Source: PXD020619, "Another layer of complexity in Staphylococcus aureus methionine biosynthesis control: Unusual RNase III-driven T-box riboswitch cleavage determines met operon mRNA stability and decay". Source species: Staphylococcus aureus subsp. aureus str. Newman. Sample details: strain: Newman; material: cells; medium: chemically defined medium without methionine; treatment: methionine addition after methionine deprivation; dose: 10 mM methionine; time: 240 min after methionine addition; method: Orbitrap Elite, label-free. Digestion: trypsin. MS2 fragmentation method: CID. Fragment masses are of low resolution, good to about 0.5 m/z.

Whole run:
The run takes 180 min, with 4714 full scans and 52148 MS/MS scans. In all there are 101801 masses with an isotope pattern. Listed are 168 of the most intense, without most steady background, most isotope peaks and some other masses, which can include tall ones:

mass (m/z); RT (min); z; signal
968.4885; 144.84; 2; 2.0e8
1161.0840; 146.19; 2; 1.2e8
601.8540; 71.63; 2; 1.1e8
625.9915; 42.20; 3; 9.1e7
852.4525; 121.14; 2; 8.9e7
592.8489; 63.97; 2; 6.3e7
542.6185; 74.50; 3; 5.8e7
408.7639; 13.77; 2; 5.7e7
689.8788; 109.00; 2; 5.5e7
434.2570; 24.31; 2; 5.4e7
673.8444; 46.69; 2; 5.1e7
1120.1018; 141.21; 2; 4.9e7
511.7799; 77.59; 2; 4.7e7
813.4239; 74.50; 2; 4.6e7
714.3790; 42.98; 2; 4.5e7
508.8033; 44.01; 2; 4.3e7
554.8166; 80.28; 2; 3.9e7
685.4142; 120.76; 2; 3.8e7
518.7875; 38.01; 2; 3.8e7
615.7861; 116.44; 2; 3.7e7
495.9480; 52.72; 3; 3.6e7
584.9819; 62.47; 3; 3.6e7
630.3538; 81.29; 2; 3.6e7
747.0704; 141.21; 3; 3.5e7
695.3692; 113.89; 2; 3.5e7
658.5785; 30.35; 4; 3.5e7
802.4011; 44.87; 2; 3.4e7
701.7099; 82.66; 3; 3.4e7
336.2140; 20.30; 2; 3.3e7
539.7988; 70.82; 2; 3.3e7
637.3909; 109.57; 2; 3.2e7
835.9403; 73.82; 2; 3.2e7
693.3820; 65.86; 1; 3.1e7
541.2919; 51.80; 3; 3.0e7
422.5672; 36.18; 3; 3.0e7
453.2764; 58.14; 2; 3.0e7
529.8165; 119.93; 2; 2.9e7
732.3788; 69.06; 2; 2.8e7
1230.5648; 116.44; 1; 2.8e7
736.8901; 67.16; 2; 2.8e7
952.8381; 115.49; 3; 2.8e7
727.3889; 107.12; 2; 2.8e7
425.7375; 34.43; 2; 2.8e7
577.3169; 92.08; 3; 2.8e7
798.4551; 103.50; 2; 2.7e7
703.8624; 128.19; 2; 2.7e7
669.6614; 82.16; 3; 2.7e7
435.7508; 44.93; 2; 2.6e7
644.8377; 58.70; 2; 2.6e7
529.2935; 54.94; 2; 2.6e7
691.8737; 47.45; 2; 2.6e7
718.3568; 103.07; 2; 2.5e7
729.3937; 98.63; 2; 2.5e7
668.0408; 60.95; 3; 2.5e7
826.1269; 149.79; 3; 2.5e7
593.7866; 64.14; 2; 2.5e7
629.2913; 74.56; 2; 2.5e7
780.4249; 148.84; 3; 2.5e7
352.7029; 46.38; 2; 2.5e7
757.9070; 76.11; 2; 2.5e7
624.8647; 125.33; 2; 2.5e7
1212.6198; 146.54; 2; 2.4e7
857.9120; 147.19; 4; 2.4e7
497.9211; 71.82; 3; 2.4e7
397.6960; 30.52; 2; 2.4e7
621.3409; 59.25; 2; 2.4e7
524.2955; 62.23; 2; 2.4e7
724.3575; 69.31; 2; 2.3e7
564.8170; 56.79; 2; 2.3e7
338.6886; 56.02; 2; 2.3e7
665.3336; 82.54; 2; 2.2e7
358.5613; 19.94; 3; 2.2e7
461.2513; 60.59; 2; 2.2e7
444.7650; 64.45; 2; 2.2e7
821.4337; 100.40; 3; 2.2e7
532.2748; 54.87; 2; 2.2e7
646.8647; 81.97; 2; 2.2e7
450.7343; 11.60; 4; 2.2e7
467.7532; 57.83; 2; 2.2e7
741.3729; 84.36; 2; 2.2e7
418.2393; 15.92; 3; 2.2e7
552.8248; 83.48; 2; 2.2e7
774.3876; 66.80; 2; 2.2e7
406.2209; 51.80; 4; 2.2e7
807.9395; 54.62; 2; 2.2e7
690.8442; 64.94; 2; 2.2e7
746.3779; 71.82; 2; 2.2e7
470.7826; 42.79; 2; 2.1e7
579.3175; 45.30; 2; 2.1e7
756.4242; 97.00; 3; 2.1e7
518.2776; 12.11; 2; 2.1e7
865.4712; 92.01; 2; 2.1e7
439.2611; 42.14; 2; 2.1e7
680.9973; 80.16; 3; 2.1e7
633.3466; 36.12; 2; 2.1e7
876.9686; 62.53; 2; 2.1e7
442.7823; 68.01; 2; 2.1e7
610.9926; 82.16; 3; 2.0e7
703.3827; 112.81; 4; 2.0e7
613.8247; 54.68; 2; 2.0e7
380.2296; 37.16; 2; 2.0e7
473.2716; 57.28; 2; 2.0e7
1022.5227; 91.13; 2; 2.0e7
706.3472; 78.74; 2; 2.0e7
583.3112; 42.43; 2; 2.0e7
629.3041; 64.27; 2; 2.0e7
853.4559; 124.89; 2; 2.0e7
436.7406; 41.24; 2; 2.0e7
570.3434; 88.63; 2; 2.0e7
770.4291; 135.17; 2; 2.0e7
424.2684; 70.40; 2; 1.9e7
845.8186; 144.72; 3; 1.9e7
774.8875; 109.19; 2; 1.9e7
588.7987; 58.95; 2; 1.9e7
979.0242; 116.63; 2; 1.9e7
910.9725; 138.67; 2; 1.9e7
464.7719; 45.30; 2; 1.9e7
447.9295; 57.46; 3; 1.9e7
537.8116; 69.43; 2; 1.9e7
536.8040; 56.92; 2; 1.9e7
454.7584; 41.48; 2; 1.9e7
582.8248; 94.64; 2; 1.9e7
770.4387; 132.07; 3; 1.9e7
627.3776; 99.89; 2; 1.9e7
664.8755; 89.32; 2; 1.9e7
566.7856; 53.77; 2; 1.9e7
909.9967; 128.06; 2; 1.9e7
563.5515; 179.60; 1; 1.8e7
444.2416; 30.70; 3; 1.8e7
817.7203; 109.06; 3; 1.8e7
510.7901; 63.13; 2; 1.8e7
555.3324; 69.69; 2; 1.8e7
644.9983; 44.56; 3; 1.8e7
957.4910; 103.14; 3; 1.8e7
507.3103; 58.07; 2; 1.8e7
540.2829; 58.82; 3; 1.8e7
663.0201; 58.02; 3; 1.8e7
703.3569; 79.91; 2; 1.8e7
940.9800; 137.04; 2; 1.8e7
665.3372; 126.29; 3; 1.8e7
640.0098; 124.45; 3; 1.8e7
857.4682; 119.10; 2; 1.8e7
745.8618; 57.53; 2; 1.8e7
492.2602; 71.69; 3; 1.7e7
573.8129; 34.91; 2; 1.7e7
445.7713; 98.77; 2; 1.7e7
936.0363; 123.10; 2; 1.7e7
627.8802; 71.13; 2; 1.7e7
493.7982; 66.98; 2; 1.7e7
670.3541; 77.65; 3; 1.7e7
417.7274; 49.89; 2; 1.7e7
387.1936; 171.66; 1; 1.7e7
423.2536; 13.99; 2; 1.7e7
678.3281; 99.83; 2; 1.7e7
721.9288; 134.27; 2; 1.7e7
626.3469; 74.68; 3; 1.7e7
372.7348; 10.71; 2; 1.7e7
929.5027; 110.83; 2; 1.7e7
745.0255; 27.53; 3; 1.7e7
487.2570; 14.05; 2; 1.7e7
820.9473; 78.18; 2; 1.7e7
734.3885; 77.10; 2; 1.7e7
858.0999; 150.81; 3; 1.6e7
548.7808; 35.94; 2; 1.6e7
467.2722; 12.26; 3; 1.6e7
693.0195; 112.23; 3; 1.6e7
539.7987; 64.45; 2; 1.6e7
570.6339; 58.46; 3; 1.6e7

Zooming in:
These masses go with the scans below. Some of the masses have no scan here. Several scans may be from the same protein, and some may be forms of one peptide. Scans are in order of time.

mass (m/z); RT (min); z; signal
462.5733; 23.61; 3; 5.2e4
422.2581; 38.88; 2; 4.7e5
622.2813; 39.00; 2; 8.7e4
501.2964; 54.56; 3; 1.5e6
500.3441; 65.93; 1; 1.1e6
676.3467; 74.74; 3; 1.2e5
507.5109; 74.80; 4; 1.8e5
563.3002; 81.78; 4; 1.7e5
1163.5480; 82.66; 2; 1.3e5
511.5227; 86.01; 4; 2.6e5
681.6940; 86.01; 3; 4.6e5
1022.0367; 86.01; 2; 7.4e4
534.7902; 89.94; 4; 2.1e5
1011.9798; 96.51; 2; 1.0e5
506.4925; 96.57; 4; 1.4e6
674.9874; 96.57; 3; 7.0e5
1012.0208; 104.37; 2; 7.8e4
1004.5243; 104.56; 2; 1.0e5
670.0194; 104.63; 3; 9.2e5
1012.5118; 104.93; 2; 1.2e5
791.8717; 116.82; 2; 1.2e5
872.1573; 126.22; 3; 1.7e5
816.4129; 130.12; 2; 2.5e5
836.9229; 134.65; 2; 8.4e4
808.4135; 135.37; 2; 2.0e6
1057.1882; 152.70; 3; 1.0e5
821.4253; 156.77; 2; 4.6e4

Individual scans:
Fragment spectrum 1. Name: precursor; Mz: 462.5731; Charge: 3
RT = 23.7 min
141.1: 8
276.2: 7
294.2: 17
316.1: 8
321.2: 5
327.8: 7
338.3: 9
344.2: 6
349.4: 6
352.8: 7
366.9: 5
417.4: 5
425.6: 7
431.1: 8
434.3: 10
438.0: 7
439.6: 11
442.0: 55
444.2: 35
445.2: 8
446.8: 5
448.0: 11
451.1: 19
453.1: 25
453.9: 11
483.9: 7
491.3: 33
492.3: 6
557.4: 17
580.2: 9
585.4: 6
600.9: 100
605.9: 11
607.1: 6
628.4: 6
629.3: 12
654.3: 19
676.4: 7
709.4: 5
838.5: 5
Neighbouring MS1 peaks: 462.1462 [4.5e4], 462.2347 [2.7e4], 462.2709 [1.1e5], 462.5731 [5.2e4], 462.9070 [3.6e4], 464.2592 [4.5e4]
Assignment: (cam)-KSFKEEEIYR, less likely, 35%; alternatively K(cam)SFKEEEIYR, less likely, 35%
The peaks do not settle the modification site.
Source protein: Glucose-6-phosphate 1-dehydrogenase (zwf, A0A0H3KGM7), if the peptide is right
Fragment annotation, taking the likeliest candidate: y2 = 338.3, y3-NH3 = 434.3, y3 = 451.1, y7++ = 483.9, y8++ = 557.4, y4 = 580.2, y9++ = 600.9, y5 = 709.4, y6 = 838.5

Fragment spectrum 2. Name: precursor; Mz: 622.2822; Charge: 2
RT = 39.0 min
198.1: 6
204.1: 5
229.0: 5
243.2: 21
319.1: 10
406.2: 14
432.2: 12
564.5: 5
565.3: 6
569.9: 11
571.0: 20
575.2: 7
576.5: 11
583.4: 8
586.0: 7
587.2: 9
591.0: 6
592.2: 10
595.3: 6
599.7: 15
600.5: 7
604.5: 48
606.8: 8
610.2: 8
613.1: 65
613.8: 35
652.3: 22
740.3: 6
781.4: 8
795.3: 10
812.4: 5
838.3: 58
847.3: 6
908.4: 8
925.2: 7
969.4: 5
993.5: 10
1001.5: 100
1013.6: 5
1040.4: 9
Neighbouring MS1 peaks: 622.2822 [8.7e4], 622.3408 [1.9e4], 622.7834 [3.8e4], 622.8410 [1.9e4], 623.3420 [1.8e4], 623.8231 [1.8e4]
Assignment: (cam)-GQYGEGYIDGK, more likely than not, 80%
Source protein: Glucose-6-phosphate 1-dehydrogenase (zwf, A0A0H3KGM7), if the peptide is right
Fragment annotation: y2 = 204.1, b2 = 243.2, y3 = 319.1, b3 = 406.2, y4 = 432.2, y10++ = 565.3, b5-NH3 = 575.2, b5 = 592.2, y5 = 595.3, p-H2O++ = 613.1, y6 = 652.3, y7 = 781.4, b7-NH3 = 795.3, b7 = 812.4, y8 = 838.3, b8-NH3 = 908.4, y9 = 1001.5, b9 = 1040.4

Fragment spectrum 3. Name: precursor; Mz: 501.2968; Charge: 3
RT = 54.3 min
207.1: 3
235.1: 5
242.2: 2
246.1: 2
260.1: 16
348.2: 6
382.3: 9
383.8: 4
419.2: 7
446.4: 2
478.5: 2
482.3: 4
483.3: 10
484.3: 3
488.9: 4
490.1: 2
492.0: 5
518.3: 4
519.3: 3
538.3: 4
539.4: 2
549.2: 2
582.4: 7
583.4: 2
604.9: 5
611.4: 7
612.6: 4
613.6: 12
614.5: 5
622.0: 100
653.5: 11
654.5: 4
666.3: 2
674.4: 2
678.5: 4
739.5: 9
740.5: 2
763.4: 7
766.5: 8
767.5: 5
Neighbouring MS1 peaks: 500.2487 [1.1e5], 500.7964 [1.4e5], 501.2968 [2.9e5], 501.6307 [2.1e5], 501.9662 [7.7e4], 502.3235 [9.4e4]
Assignment: RLVIEKPFGSDLK, almost certain, 99%
Source protein: Glucose-6-phosphate 1-dehydrogenase (zwf, A0A0H3KGM7)
Fragment annotation: y2 = 260.1, y7++ = 382.3, y8++ = 446.4, b4 = 482.3, b8-H2O++ = 483.3, b5 = 611.4, b11-NH3++ = 613.6, b11++ = 622.0, y6 = 666.3, b12++ = 678.5, b6 = 739.5, b6 M+1 = 740.5, y7 = 763.4

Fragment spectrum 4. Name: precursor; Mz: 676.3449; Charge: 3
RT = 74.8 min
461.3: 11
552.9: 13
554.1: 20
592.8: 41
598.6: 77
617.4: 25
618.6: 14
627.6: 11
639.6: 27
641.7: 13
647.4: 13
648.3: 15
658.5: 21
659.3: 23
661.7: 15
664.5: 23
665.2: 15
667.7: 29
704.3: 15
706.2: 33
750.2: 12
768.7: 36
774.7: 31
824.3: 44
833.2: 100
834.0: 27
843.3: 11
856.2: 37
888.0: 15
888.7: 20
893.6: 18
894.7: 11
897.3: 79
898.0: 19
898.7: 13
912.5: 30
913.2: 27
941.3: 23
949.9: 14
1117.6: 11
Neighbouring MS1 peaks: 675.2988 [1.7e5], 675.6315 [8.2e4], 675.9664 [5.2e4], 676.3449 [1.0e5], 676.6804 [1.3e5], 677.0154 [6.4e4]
Assignment: SFKEEEIYRIDHYLGK, almost certain, 99%
Source protein: Glucose-6-phosphate 1-dehydrogenase (zwf, A0A0H3KGM7)
Fragment annotation: y14+++ = 598.6, y5 = 617.4, y10++ or b10-H2O++ = 639.6, b10++ = 648.3, y11++ = 704.3, b11++ = 706.2, b6 = 750.2, y12++ = 768.7, b12++ = 774.7, y13++ = 833.2, b13++ = 856.2, y14++ = 897.3, b14++ = 912.5, b15++ = 941.3

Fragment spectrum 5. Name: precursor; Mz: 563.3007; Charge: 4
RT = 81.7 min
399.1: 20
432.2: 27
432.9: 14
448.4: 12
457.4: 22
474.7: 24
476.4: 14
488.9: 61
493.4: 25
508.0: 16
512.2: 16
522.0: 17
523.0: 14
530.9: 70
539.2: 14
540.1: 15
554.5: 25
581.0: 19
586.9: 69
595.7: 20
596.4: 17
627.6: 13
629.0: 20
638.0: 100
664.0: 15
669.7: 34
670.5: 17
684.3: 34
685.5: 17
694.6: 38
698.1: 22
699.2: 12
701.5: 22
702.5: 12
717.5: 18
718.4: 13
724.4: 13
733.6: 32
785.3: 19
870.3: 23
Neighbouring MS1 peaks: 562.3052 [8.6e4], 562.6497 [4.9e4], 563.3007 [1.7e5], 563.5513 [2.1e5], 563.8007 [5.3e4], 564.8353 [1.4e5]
Assignment: NKHIPC(cam)LITIFGATGDLSHR, almost certain, 99%
Source protein: Glucose-6-phosphate 1-dehydrogenase (zwf, A0A0H3KGM7)
Fragment annotation: y3 = 399.1, b7++ = 432.2, b8++ = 488.9, b4 = 493.4, y4 = 512.2, y10++ = 530.9, b10++ = 595.7, y12++ = 638.0, b11++ = 669.7, y6 = 684.3, y6 M+1 = 685.5, y13++ = 694.6, b12++ = 698.1, b13++ = 733.6, y7 = 785.3

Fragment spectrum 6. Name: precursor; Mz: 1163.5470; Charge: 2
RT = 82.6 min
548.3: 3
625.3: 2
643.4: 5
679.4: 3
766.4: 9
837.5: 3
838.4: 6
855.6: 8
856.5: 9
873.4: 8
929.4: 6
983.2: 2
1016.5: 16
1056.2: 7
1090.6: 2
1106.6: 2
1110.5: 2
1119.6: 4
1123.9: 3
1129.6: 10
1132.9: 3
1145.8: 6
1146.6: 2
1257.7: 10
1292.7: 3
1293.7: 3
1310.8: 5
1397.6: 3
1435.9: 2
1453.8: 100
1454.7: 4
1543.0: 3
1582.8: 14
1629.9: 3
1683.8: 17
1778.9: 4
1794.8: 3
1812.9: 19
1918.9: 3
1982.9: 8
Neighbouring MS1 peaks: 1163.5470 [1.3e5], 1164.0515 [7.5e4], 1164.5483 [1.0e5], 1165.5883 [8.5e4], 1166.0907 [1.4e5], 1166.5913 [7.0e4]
Assignment: NTQGIETEPVQLSYSMSAQDK, almost certain, 99%
Source protein: Glucose-6-phosphate 1-dehydrogenase (zwf, A0A0H3KGM7)
Fragment annotation: y5 = 548.3, b6-H2O = 625.3, b6 = 643.4, y6 = 679.4, y7 = 766.4, b8-H2O = 855.6, b8-NH3 = 856.5, b8 = 873.4, y8 = 929.4, y18-H2O++ = 983.2, y9 = 1016.5, y19++ = 1056.2, y20++ = 1106.6, y10 = 1129.6, y11 = 1257.7, b12-H2O = 1292.7, b12-NH3 = 1293.7, b12 = 1310.8, b13 = 1397.6, y13-H2O = 1435.9, y13 = 1453.8, y13 M+1 = 1454.7, y14 = 1582.8, b15-H2O = 1629.9, y15 = 1683.8, b16 = 1778.9, y16-H2O = 1794.8, y16 = 1812.9, b18-H2O = 1918.9, y18 = 1982.9

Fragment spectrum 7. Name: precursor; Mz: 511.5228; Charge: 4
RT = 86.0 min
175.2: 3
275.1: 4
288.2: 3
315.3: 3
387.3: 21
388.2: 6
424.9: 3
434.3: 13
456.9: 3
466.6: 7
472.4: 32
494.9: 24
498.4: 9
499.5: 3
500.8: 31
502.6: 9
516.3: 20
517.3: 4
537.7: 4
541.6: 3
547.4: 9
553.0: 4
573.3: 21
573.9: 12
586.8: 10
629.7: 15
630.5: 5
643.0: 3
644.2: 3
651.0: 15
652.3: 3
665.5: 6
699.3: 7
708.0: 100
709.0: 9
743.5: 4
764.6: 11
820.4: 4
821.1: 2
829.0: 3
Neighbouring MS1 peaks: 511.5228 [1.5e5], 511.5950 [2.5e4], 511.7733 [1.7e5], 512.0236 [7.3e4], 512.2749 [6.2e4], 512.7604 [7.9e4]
Assignment: IDHYLGKDMVQNIEVLR, almost certain, 99%
Source protein: Glucose-6-phosphate 1-dehydrogenase (zwf, A0A0H3KGM7)
Fragment annotation: y1 = 175.2, y2 = 288.2, y3 = 387.3, y3 M+1 = 388.2, b11+++ = 434.3, y4-H2O = 498.4, y4-H2O M+1 = 499.5, y4 = 516.3, y4 M+1 = 517.3, b10++ = 586.8, b11++ = 651.0, b12++ = 708.0, y6 = 743.5, b13++ = 764.6, b14++ = 829.0

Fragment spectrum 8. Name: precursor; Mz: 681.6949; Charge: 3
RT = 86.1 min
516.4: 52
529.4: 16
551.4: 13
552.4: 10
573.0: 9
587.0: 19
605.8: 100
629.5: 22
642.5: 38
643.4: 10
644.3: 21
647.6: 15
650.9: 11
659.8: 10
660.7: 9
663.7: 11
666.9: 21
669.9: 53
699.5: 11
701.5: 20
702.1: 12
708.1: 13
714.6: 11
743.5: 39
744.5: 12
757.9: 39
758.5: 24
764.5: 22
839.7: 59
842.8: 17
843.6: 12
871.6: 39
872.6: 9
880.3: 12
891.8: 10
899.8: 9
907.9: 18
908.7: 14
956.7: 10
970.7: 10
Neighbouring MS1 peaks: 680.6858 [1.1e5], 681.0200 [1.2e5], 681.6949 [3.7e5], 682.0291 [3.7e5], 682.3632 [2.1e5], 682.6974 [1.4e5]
The same neutral mass as scan 7, at another charge and at about the same time. Recurring here: that scan's b10++, b11++, b12++, b13++, y4 and y6.
Assignment: IDHYLGKDMVQNIEVLR, almost certain, 99%
Source protein: Glucose-6-phosphate 1-dehydrogenase (zwf, A0A0H3KGM7)
Fragment annotation: y4 = 516.4, b4 = 529.4, y9++ = 551.4, b10++ = 587.0, y15+++ = 605.8, y5 = 629.5, b11++ = 650.9, b6 = 699.5, y12++ = 701.5, b12++ = 708.1, y6 = 743.5, y6 M+1 = 744.5, y13++ = 757.9, b13++ = 764.5, y14++ = 839.7, y7 = 871.6, y7 M+1 = 872.6, y8 = 970.7

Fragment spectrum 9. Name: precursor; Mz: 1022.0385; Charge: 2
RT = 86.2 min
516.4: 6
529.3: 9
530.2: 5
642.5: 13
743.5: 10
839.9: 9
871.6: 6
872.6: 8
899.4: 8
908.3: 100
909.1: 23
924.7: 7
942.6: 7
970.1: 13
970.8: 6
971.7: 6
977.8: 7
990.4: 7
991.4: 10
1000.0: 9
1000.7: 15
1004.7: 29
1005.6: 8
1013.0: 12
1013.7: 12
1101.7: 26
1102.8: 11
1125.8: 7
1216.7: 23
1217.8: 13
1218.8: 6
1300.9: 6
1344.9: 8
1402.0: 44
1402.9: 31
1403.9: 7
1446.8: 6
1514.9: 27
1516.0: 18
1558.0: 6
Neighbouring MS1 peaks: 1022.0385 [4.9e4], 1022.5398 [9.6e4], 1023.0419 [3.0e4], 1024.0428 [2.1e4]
Same neutral mass as scan 8, at another charge and at about the same time. Recurring here: that scan's b4, y4, y6, y7, y8 and y14++.
Assignment: IDHYLGKDMVQNIEVLR, almost certain, 99%
Source protein: Glucose-6-phosphate 1-dehydrogenase (zwf, A0A0H3KGM7)
Fragment annotation: y4 = 516.4, b4 = 529.3, b5 = 642.5, y6 = 743.5, y14++ = 839.9, y7 = 871.6, y15++ = 908.3, b8-H2O = 924.7, b8 = 942.6, y8 = 970.8, p-H2O++ = 1013.0, y9 = 1101.7, y9 M+1 = 1102.8, y10 = 1216.7, y10 M+1 = 1217.8, b11 = 1300.9, y11 = 1344.9, y12 = 1402.0, y12 M+1 = 1402.9, y13 = 1514.9, y13 M+1 = 1516.0

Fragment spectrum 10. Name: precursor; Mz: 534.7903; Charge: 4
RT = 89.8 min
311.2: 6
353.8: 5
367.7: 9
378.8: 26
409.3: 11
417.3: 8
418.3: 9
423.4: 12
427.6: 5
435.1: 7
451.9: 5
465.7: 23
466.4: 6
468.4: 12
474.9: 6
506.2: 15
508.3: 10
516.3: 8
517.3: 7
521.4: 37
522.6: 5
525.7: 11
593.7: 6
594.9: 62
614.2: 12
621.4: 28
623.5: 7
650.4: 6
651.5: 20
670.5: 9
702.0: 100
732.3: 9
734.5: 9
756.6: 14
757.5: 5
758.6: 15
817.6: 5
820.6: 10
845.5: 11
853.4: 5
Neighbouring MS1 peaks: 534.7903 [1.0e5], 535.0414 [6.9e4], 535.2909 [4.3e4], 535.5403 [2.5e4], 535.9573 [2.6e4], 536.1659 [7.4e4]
Assignment: HIPC(cam)LITIFGATGDLSHRK, highly likely, 90%
Source protein: Glucose-6-phosphate 1-dehydrogenase (zwf, A0A0H3KGM7)
Fragment annotation: b5++ = 311.2, b6++ = 367.7, b7++ = 418.3, y3-NH3 = 423.4, b8++ = 474.9, y14+++ = 506.2, b4 = 508.3, y10++ = 521.4, y11++ = 594.9, b5 = 621.4, y12++ = 651.5, y13++ = 702.0, b6 = 734.5, y14++ = 758.6, b7-H2O = 817.6

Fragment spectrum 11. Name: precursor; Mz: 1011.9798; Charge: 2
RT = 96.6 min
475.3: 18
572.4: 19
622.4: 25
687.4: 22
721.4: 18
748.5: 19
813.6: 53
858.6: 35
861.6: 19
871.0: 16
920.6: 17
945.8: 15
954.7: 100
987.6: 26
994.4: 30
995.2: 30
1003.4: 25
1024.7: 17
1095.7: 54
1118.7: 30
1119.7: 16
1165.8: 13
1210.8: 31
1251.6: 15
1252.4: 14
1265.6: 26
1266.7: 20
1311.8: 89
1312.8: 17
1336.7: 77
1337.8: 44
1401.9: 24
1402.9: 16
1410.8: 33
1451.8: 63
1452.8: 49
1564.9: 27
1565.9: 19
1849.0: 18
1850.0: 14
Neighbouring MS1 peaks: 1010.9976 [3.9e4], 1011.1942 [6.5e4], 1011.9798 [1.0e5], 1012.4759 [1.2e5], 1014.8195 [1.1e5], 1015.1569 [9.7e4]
Assignment: DTNKIDAFMEHVFYHR, almost certain, 99%
Source protein: Glucose-6-phosphate 1-dehydrogenase (zwf, A0A0H3KGM7)
Fragment annotation: y3 = 475.3, b5 = 572.4, y4 = 622.4, b6 = 687.4, y5 = 721.4, y6 = 858.6, y15-H2O++ = 945.8, y15++ = 954.7, y7 = 987.6, p-H2O++ = 1003.4, y8 = 1118.7, y8 M+1 = 1119.7, y9 = 1265.6, y9 M+1 = 1266.7, y10 = 1336.7, y10 M+1 = 1337.8, b12 = 1401.9, b12 M+1 = 1402.9, y11 = 1451.8, y11 M+1 = 1452.8, y12 = 1564.9, y12 M+1 = 1565.9, b15 = 1849.0, b15 M+1 = 1850.0

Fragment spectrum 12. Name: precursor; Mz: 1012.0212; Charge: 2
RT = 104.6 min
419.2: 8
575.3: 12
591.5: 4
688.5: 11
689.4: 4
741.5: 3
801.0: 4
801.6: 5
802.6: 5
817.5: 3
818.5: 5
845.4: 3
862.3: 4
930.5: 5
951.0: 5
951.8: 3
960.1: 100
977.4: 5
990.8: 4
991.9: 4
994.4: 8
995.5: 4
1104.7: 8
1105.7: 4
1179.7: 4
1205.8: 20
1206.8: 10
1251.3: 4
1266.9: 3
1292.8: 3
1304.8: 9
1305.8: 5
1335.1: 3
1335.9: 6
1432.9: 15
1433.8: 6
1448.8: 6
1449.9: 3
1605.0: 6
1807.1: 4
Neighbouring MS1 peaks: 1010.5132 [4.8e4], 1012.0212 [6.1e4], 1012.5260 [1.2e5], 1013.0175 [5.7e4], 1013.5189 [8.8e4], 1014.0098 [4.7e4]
Assignment: YISNIQVTSSEILGVEDR, almost certain, 99%
Source protein: Glucose-6-phosphate 1-dehydrogenase (zwf, A0A0H3KGM7)
Fragment annotation: y3 = 419.2, y5 = 575.3, b5 = 591.5, y6 = 688.5, y6 M+1 = 689.4, b7 = 818.5, y10 = 1104.7, y10 M+1 = 1105.7, y11 = 1205.8, y11 M+1 = 1206.8, y12 = 1304.8, y12 M+1 = 1305.8, b12 = 1335.9, y13 = 1432.9, y13 M+1 = 1433.8, b13 = 1448.8, b13 M+1 = 1449.9, b15 = 1605.0

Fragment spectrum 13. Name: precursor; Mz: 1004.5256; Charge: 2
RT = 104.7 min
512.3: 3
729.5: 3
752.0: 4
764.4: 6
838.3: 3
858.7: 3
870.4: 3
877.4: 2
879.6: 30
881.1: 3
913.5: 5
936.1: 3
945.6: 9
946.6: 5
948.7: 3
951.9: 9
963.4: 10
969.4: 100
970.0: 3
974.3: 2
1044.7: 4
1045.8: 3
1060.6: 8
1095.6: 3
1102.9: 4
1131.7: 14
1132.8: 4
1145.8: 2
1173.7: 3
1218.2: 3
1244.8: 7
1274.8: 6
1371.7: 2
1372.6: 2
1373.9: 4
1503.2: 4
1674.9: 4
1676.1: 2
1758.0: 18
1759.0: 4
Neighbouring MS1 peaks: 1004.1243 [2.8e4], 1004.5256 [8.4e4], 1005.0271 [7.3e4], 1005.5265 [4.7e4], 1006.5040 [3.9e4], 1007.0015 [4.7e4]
Assignment: HIPC(cam)LITIFGATGDLSHR, highly likely, 90%
Source protein: Glucose-6-phosphate 1-dehydrogenase (zwf, A0A0H3KGM7)
Fragment annotation: y4 = 512.3, y16++ = 879.6, y9 = 913.5, y17++ = 936.1, b8 = 948.7, y10 = 1060.6, b9 = 1095.6, y11 = 1173.7, y12 = 1274.8, y16 = 1758.0, y16 M+1 = 1759.0

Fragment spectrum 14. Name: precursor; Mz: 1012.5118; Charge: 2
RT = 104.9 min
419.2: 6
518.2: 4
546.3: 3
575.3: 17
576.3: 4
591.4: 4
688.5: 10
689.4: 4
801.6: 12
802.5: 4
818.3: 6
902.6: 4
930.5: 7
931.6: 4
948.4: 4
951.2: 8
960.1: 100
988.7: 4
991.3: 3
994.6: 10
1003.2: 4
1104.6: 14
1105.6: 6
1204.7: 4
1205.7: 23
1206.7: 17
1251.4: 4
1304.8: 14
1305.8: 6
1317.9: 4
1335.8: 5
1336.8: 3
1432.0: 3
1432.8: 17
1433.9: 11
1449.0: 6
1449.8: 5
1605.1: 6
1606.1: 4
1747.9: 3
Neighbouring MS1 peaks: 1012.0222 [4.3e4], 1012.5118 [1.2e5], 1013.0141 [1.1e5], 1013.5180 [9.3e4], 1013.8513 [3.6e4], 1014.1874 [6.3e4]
Assignment: YISNIQ(deam)VTSSEILGVEDR, less likely, 30%; alternatively YISNIQVTSSEILGVEDR via the M+1 peak, less likely, 15%; alternatively YISN(deam)IQVTSSEILGVEDR, less likely, 5%
Source protein: Glucose-6-phosphate 1-dehydrogenase (zwf, A0A0H3KGM7), if the peptide is right
Fragment annotation, taking the likeliest candidate: y3 = 419.2, y4 = 518.2, y5 = 575.3, y5 M+1 = 576.3, b5 = 591.4, y6 = 688.5, y6 M+1 = 689.4, y7 or b7-H2O = 801.6, b8-H2O = 902.6, y8 = 930.5, y8 M+1 = 931.6, y10 = 1104.6, y10 M+1 = 1105.6, y11 = 1205.7, y11 M+1 = 1206.7, y12 = 1304.8, y12 M+1 = 1305.8, b12 = 1336.8, b13-H2O = 1432.0, b13-NH3 = 1432.8, b13 = 1449.8, y16 = 1747.9

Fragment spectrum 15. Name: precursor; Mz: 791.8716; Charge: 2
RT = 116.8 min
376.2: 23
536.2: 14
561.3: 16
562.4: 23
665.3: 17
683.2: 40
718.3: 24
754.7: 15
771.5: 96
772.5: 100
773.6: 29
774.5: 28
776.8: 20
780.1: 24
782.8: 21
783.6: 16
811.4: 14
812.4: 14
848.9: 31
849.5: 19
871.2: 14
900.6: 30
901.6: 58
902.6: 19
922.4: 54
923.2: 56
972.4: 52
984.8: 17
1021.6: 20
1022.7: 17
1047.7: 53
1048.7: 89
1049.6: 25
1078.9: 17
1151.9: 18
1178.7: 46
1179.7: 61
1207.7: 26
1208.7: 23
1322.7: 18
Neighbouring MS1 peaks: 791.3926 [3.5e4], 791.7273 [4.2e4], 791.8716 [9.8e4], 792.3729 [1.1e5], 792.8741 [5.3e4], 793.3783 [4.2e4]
Assignment: FAN(deam)AMFEPLWNNK, about even, 50%; alternatively FANAMFEPLWN(deam)NK, less likely, 35%; alternatively FANAMFEPLWNN(deam)K, less likely, 5%
The peaks do not settle the modification site.
Source protein: Glucose-6-phosphate 1-dehydrogenase (zwf, A0A0H3KGM7)
Fragment annotation, taking the likeliest candidate: b5 = 536.2, y4 = 561.3, b6-H2O = 665.3, y11++ = 683.2, y6 = 771.5, p-H2O++ = 782.8, b7 = 812.4, y7 = 900.6, y8 = 1047.7, y9 = 1178.7, b10 = 1208.7, b11 = 1322.7

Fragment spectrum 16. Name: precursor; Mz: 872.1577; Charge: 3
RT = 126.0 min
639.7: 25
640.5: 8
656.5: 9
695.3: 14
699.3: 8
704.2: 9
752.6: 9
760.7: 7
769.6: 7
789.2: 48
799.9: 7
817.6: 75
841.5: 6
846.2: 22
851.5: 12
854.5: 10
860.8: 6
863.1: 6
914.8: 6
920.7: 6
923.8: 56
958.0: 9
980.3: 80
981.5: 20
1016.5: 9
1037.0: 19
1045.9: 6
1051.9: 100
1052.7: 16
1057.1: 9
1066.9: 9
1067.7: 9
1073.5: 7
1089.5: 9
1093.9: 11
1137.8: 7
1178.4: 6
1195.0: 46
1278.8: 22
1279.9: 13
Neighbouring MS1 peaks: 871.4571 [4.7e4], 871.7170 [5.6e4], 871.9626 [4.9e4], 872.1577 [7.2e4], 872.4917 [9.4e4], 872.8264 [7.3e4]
Assignment: LLDSNLLVINIQPNEGVSLHLNAK, highly likely, 90%
Source protein: Glucose-6-phosphate 1-dehydrogenase (zwf, A0A0H3KGM7)
Fragment annotation: y12++ = 639.7, b6 = 656.5, y13++ = 704.2, y14++ = 760.7, b7 = 769.6, y15++ = 817.6, b8-NH3 = 851.5, y9-H2O = 920.7, y17++ = 923.8, y18++ = 980.3, y19++ = 1037.0, y20++ = 1093.9, y22++ = 1195.0, y12 = 1278.8, y12 M+1 = 1279.9

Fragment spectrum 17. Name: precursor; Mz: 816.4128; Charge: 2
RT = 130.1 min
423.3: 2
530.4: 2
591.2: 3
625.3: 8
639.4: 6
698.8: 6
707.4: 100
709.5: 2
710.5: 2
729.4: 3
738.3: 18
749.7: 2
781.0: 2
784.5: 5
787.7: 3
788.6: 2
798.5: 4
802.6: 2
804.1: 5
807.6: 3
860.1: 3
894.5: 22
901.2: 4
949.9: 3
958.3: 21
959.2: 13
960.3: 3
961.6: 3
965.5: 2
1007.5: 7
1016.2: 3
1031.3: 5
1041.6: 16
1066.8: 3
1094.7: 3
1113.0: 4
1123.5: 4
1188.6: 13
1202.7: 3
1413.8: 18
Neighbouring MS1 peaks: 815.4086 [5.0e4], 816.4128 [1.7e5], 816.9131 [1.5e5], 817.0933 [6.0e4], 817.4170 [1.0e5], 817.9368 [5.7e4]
Assignment: M(ox)APQFFGVISDYLK, almost certain, 99%
Source protein: Glucose-6-phosphate 1-dehydrogenase (zwf, A0A0H3KGM7)
Fragment annotation: y3 = 423.3, b5 = 591.2, y5 = 625.3, y12++ = 707.4, b6 or y6 = 738.3, p-H2O++ = 807.6, y8 = 894.5, b9 = 1007.5, y9 = 1041.6, b10 = 1094.7, y10 = 1188.6, y12 = 1413.8

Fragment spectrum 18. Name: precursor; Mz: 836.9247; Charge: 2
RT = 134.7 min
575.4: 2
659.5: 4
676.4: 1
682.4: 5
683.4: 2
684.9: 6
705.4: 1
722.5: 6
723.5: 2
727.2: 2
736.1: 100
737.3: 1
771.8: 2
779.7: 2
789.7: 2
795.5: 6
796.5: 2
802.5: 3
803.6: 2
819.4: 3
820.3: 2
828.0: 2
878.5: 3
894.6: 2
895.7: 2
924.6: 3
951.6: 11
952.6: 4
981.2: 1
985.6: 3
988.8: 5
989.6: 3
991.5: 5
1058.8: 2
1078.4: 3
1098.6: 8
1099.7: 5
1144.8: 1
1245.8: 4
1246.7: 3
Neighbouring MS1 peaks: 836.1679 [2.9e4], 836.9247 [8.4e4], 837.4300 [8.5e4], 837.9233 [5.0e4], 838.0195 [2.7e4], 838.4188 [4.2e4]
Assignment: MAPQFFGVISD(cam)YLK, about even, 60%; alternatively MAPQFFGVISDYLK(cam), less likely, 15%
The peaks do not settle the modification site.
Source protein: Glucose-6-phosphate 1-dehydrogenase (zwf, A0A0H3KGM7), if the peptide is right
Fragment annotation, taking the likeliest candidate: b5 = 575.4, y5 = 682.4, y5 M+1 = 683.4, b6 = 722.5, b6 M+1 = 723.5, y12++ = 736.1, y6 = 795.5, y6 M+1 = 796.5, b8 = 878.5, y8 = 951.6, y8 M+1 = 952.6, b9 = 991.5, b10 = 1078.4, y9 = 1098.6, y9 M+1 = 1099.7, y10 = 1245.8, y10 M+1 = 1246.7

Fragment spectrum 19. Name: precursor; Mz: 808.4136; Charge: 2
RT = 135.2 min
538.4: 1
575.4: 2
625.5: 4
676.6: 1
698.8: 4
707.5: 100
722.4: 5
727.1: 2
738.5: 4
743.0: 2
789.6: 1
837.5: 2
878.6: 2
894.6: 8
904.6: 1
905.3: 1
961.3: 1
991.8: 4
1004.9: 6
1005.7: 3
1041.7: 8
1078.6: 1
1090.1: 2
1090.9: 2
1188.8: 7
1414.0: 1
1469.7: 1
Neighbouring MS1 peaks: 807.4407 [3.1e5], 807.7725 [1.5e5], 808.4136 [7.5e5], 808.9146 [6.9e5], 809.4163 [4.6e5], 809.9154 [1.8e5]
Compared with scan 17, this peptide measures about 16.00 Da lighter. Recurring here: that scan's y5, y8, y9, y10 and y12++. Moved by the same mass: scan 17's b5 to 575.4, b9 to 991.8, b10 to 1078.6.
Assignment: MAPQFFGVISDYLK, almost certain, 99%
Source protein: Glucose-6-phosphate 1-dehydrogenase (zwf, A0A0H3KGM7)
Fragment annotation: y4 = 538.4, b5 = 575.4, y5 = 625.5, y12++ = 707.5, b6 = 722.4, y6 = 738.5, y13++ = 743.0, b8 = 878.6, y8 = 894.6, b9 = 991.8, y9 = 1041.7, b10 = 1078.6, y10 = 1188.8

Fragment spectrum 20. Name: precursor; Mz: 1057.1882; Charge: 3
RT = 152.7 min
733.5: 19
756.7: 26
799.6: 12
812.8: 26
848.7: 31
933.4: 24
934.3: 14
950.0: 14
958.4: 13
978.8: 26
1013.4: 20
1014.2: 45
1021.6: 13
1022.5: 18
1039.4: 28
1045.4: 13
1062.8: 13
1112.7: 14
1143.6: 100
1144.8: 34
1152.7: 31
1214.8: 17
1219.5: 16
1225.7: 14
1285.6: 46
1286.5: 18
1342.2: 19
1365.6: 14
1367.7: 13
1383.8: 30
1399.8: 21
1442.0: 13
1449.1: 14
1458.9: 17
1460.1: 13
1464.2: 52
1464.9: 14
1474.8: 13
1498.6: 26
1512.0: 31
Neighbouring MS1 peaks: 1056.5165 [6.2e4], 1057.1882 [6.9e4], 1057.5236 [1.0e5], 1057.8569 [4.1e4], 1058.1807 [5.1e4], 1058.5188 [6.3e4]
Assignment: DMVQNHMLQMVALLAMEAPISLNSEDIR, highly likely, 90%
Source protein: Glucose-6-phosphate 1-dehydrogenase (zwf, A0A0H3KGM7)
Fragment annotation: y6 = 733.5, b13++ = 756.7, b15++ = 848.7, y8 = 933.4, y8 M+1 = 934.3, b17++ = 978.8, b18++ = 1014.2, b19++ = 1062.8, y10 = 1143.6, y10 M+1 = 1144.8, y11 = 1214.8, b22++ = 1219.5, b26++ = 1442.0, y13 = 1474.8, b27++ = 1498.6, b13 = 1512.0

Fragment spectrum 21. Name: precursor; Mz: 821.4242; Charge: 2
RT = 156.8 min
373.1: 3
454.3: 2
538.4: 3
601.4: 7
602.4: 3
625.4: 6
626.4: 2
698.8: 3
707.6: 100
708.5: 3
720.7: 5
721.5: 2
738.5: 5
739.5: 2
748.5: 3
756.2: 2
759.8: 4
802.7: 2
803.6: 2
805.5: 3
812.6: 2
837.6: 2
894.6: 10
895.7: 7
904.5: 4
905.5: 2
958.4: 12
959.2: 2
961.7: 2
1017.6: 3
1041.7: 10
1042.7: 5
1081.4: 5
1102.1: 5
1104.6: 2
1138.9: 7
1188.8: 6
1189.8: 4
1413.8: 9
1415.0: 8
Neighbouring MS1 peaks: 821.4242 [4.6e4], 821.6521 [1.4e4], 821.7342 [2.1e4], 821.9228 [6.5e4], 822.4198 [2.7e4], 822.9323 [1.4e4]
Against scan 19, the neutral mass is about 26.02 Da heavier. The peaks in common include scan 19's y4, y5, y6, y8, y9, y10 and y12++. Moved by the same mass: scan 19's b5 to 601.4, b6 to 748.5, b8 to 904.5, b9 to 1017.6, b10 to 1104.6.
Assignment: (+26)-MAPQFFGVISDYLK, highly likely, 85%
Source protein: Glucose-6-phosphate 1-dehydrogenase (zwf, A0A0H3KGM7)
Fragment annotation: b4 = 454.3, y4 = 538.4, b5 = 601.4, b5 M+1 = 602.4, y5 = 625.4, y5 M+1 = 626.4, y12++ = 707.6, y6 = 738.5, y6 M+1 = 739.5, b6 = 748.5, b7 = 805.5, p-H2O++ = 812.6, y7 = 837.6, y8 = 894.6, y8 M+1 = 895.7, b8 = 904.5, b8 M+1 = 905.5, b9 = 1017.6, y9 = 1041.7, y9 M+1 = 1042.7, b10 = 1104.6, y10 = 1188.8, y10 M+1 = 1189.8, y12 = 1413.8, y12 M+1 = 1415.0

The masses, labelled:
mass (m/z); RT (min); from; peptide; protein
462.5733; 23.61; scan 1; (cam)-KSFKEEEIYR (only a guess); zwf, if the peptide is right
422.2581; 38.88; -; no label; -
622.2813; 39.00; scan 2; (cam)-GQYGEGYIDGK (uncertain); zwf, if the peptide is right
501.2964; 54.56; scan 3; RLVIEKPFGSDLK; zwf
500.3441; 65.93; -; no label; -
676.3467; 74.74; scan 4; SFKEEEIYRIDHYLGK; zwf
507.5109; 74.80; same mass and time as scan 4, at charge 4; SFKEEEIYRIDHYLGK; zwf
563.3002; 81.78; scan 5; NKHIPC(cam)LITIFGATGDLSHR; zwf
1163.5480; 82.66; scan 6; NTQGIETEPVQLSYSMSAQDK; zwf
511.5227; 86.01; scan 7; IDHYLGKDMVQNIEVLR; zwf
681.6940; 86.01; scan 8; IDHYLGKDMVQNIEVLR; zwf
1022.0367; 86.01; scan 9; IDHYLGKDMVQNIEVLR; zwf
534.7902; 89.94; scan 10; HIPC(cam)LITIFGATGDLSHRK; zwf
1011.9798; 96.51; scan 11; DTNKIDAFMEHVFYHR; zwf
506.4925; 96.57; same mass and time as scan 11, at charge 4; DTNKIDAFMEHVFYHR; zwf
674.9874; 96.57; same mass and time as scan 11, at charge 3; DTNKIDAFMEHVFYHR; zwf
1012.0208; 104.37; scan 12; YISNIQVTSSEILGVEDR; zwf
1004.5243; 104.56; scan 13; HIPC(cam)LITIFGATGDLSHR; zwf
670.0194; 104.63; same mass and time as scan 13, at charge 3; HIPC(cam)LITIFGATGDLSHR; zwf
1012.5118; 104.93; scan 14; YISNIQ(deam)VTSSEILGVEDR (only a guess); zwf, if the peptide is right
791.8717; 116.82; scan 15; FAN(deam)AMFEPLWNNK (site uncertain); zwf
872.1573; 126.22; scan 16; LLDSNLLVINIQPNEGVSLHLNAK; zwf
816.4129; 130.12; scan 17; M(ox)APQFFGVISDYLK; zwf
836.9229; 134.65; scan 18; MAPQFFGVISD(cam)YLK (uncertain); zwf, if the peptide is right
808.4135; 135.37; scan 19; MAPQFFGVISDYLK; zwf
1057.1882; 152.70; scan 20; DMVQNHMLQMVALLAMEAPISLNSEDIR; zwf
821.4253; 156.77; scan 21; (+26)-MAPQFFGVISDYLK; zwf

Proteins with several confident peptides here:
- Scans 3, 4, 5, 6, 7, 8, 9, 10, 11, 12, 13, 15, 16, 17, 19, 20 and 21: 13 peptides of Glucose-6-phosphate 1-dehydrogenase (zwf, A0A0H3KGM7). These scans cover residues 5-25, 72-87, 122-135, 147-159, 171-227, 239-266, 371-394 and 396-416 of its 494 residues. Scans 1, 2, 14 and 18 may belong here too.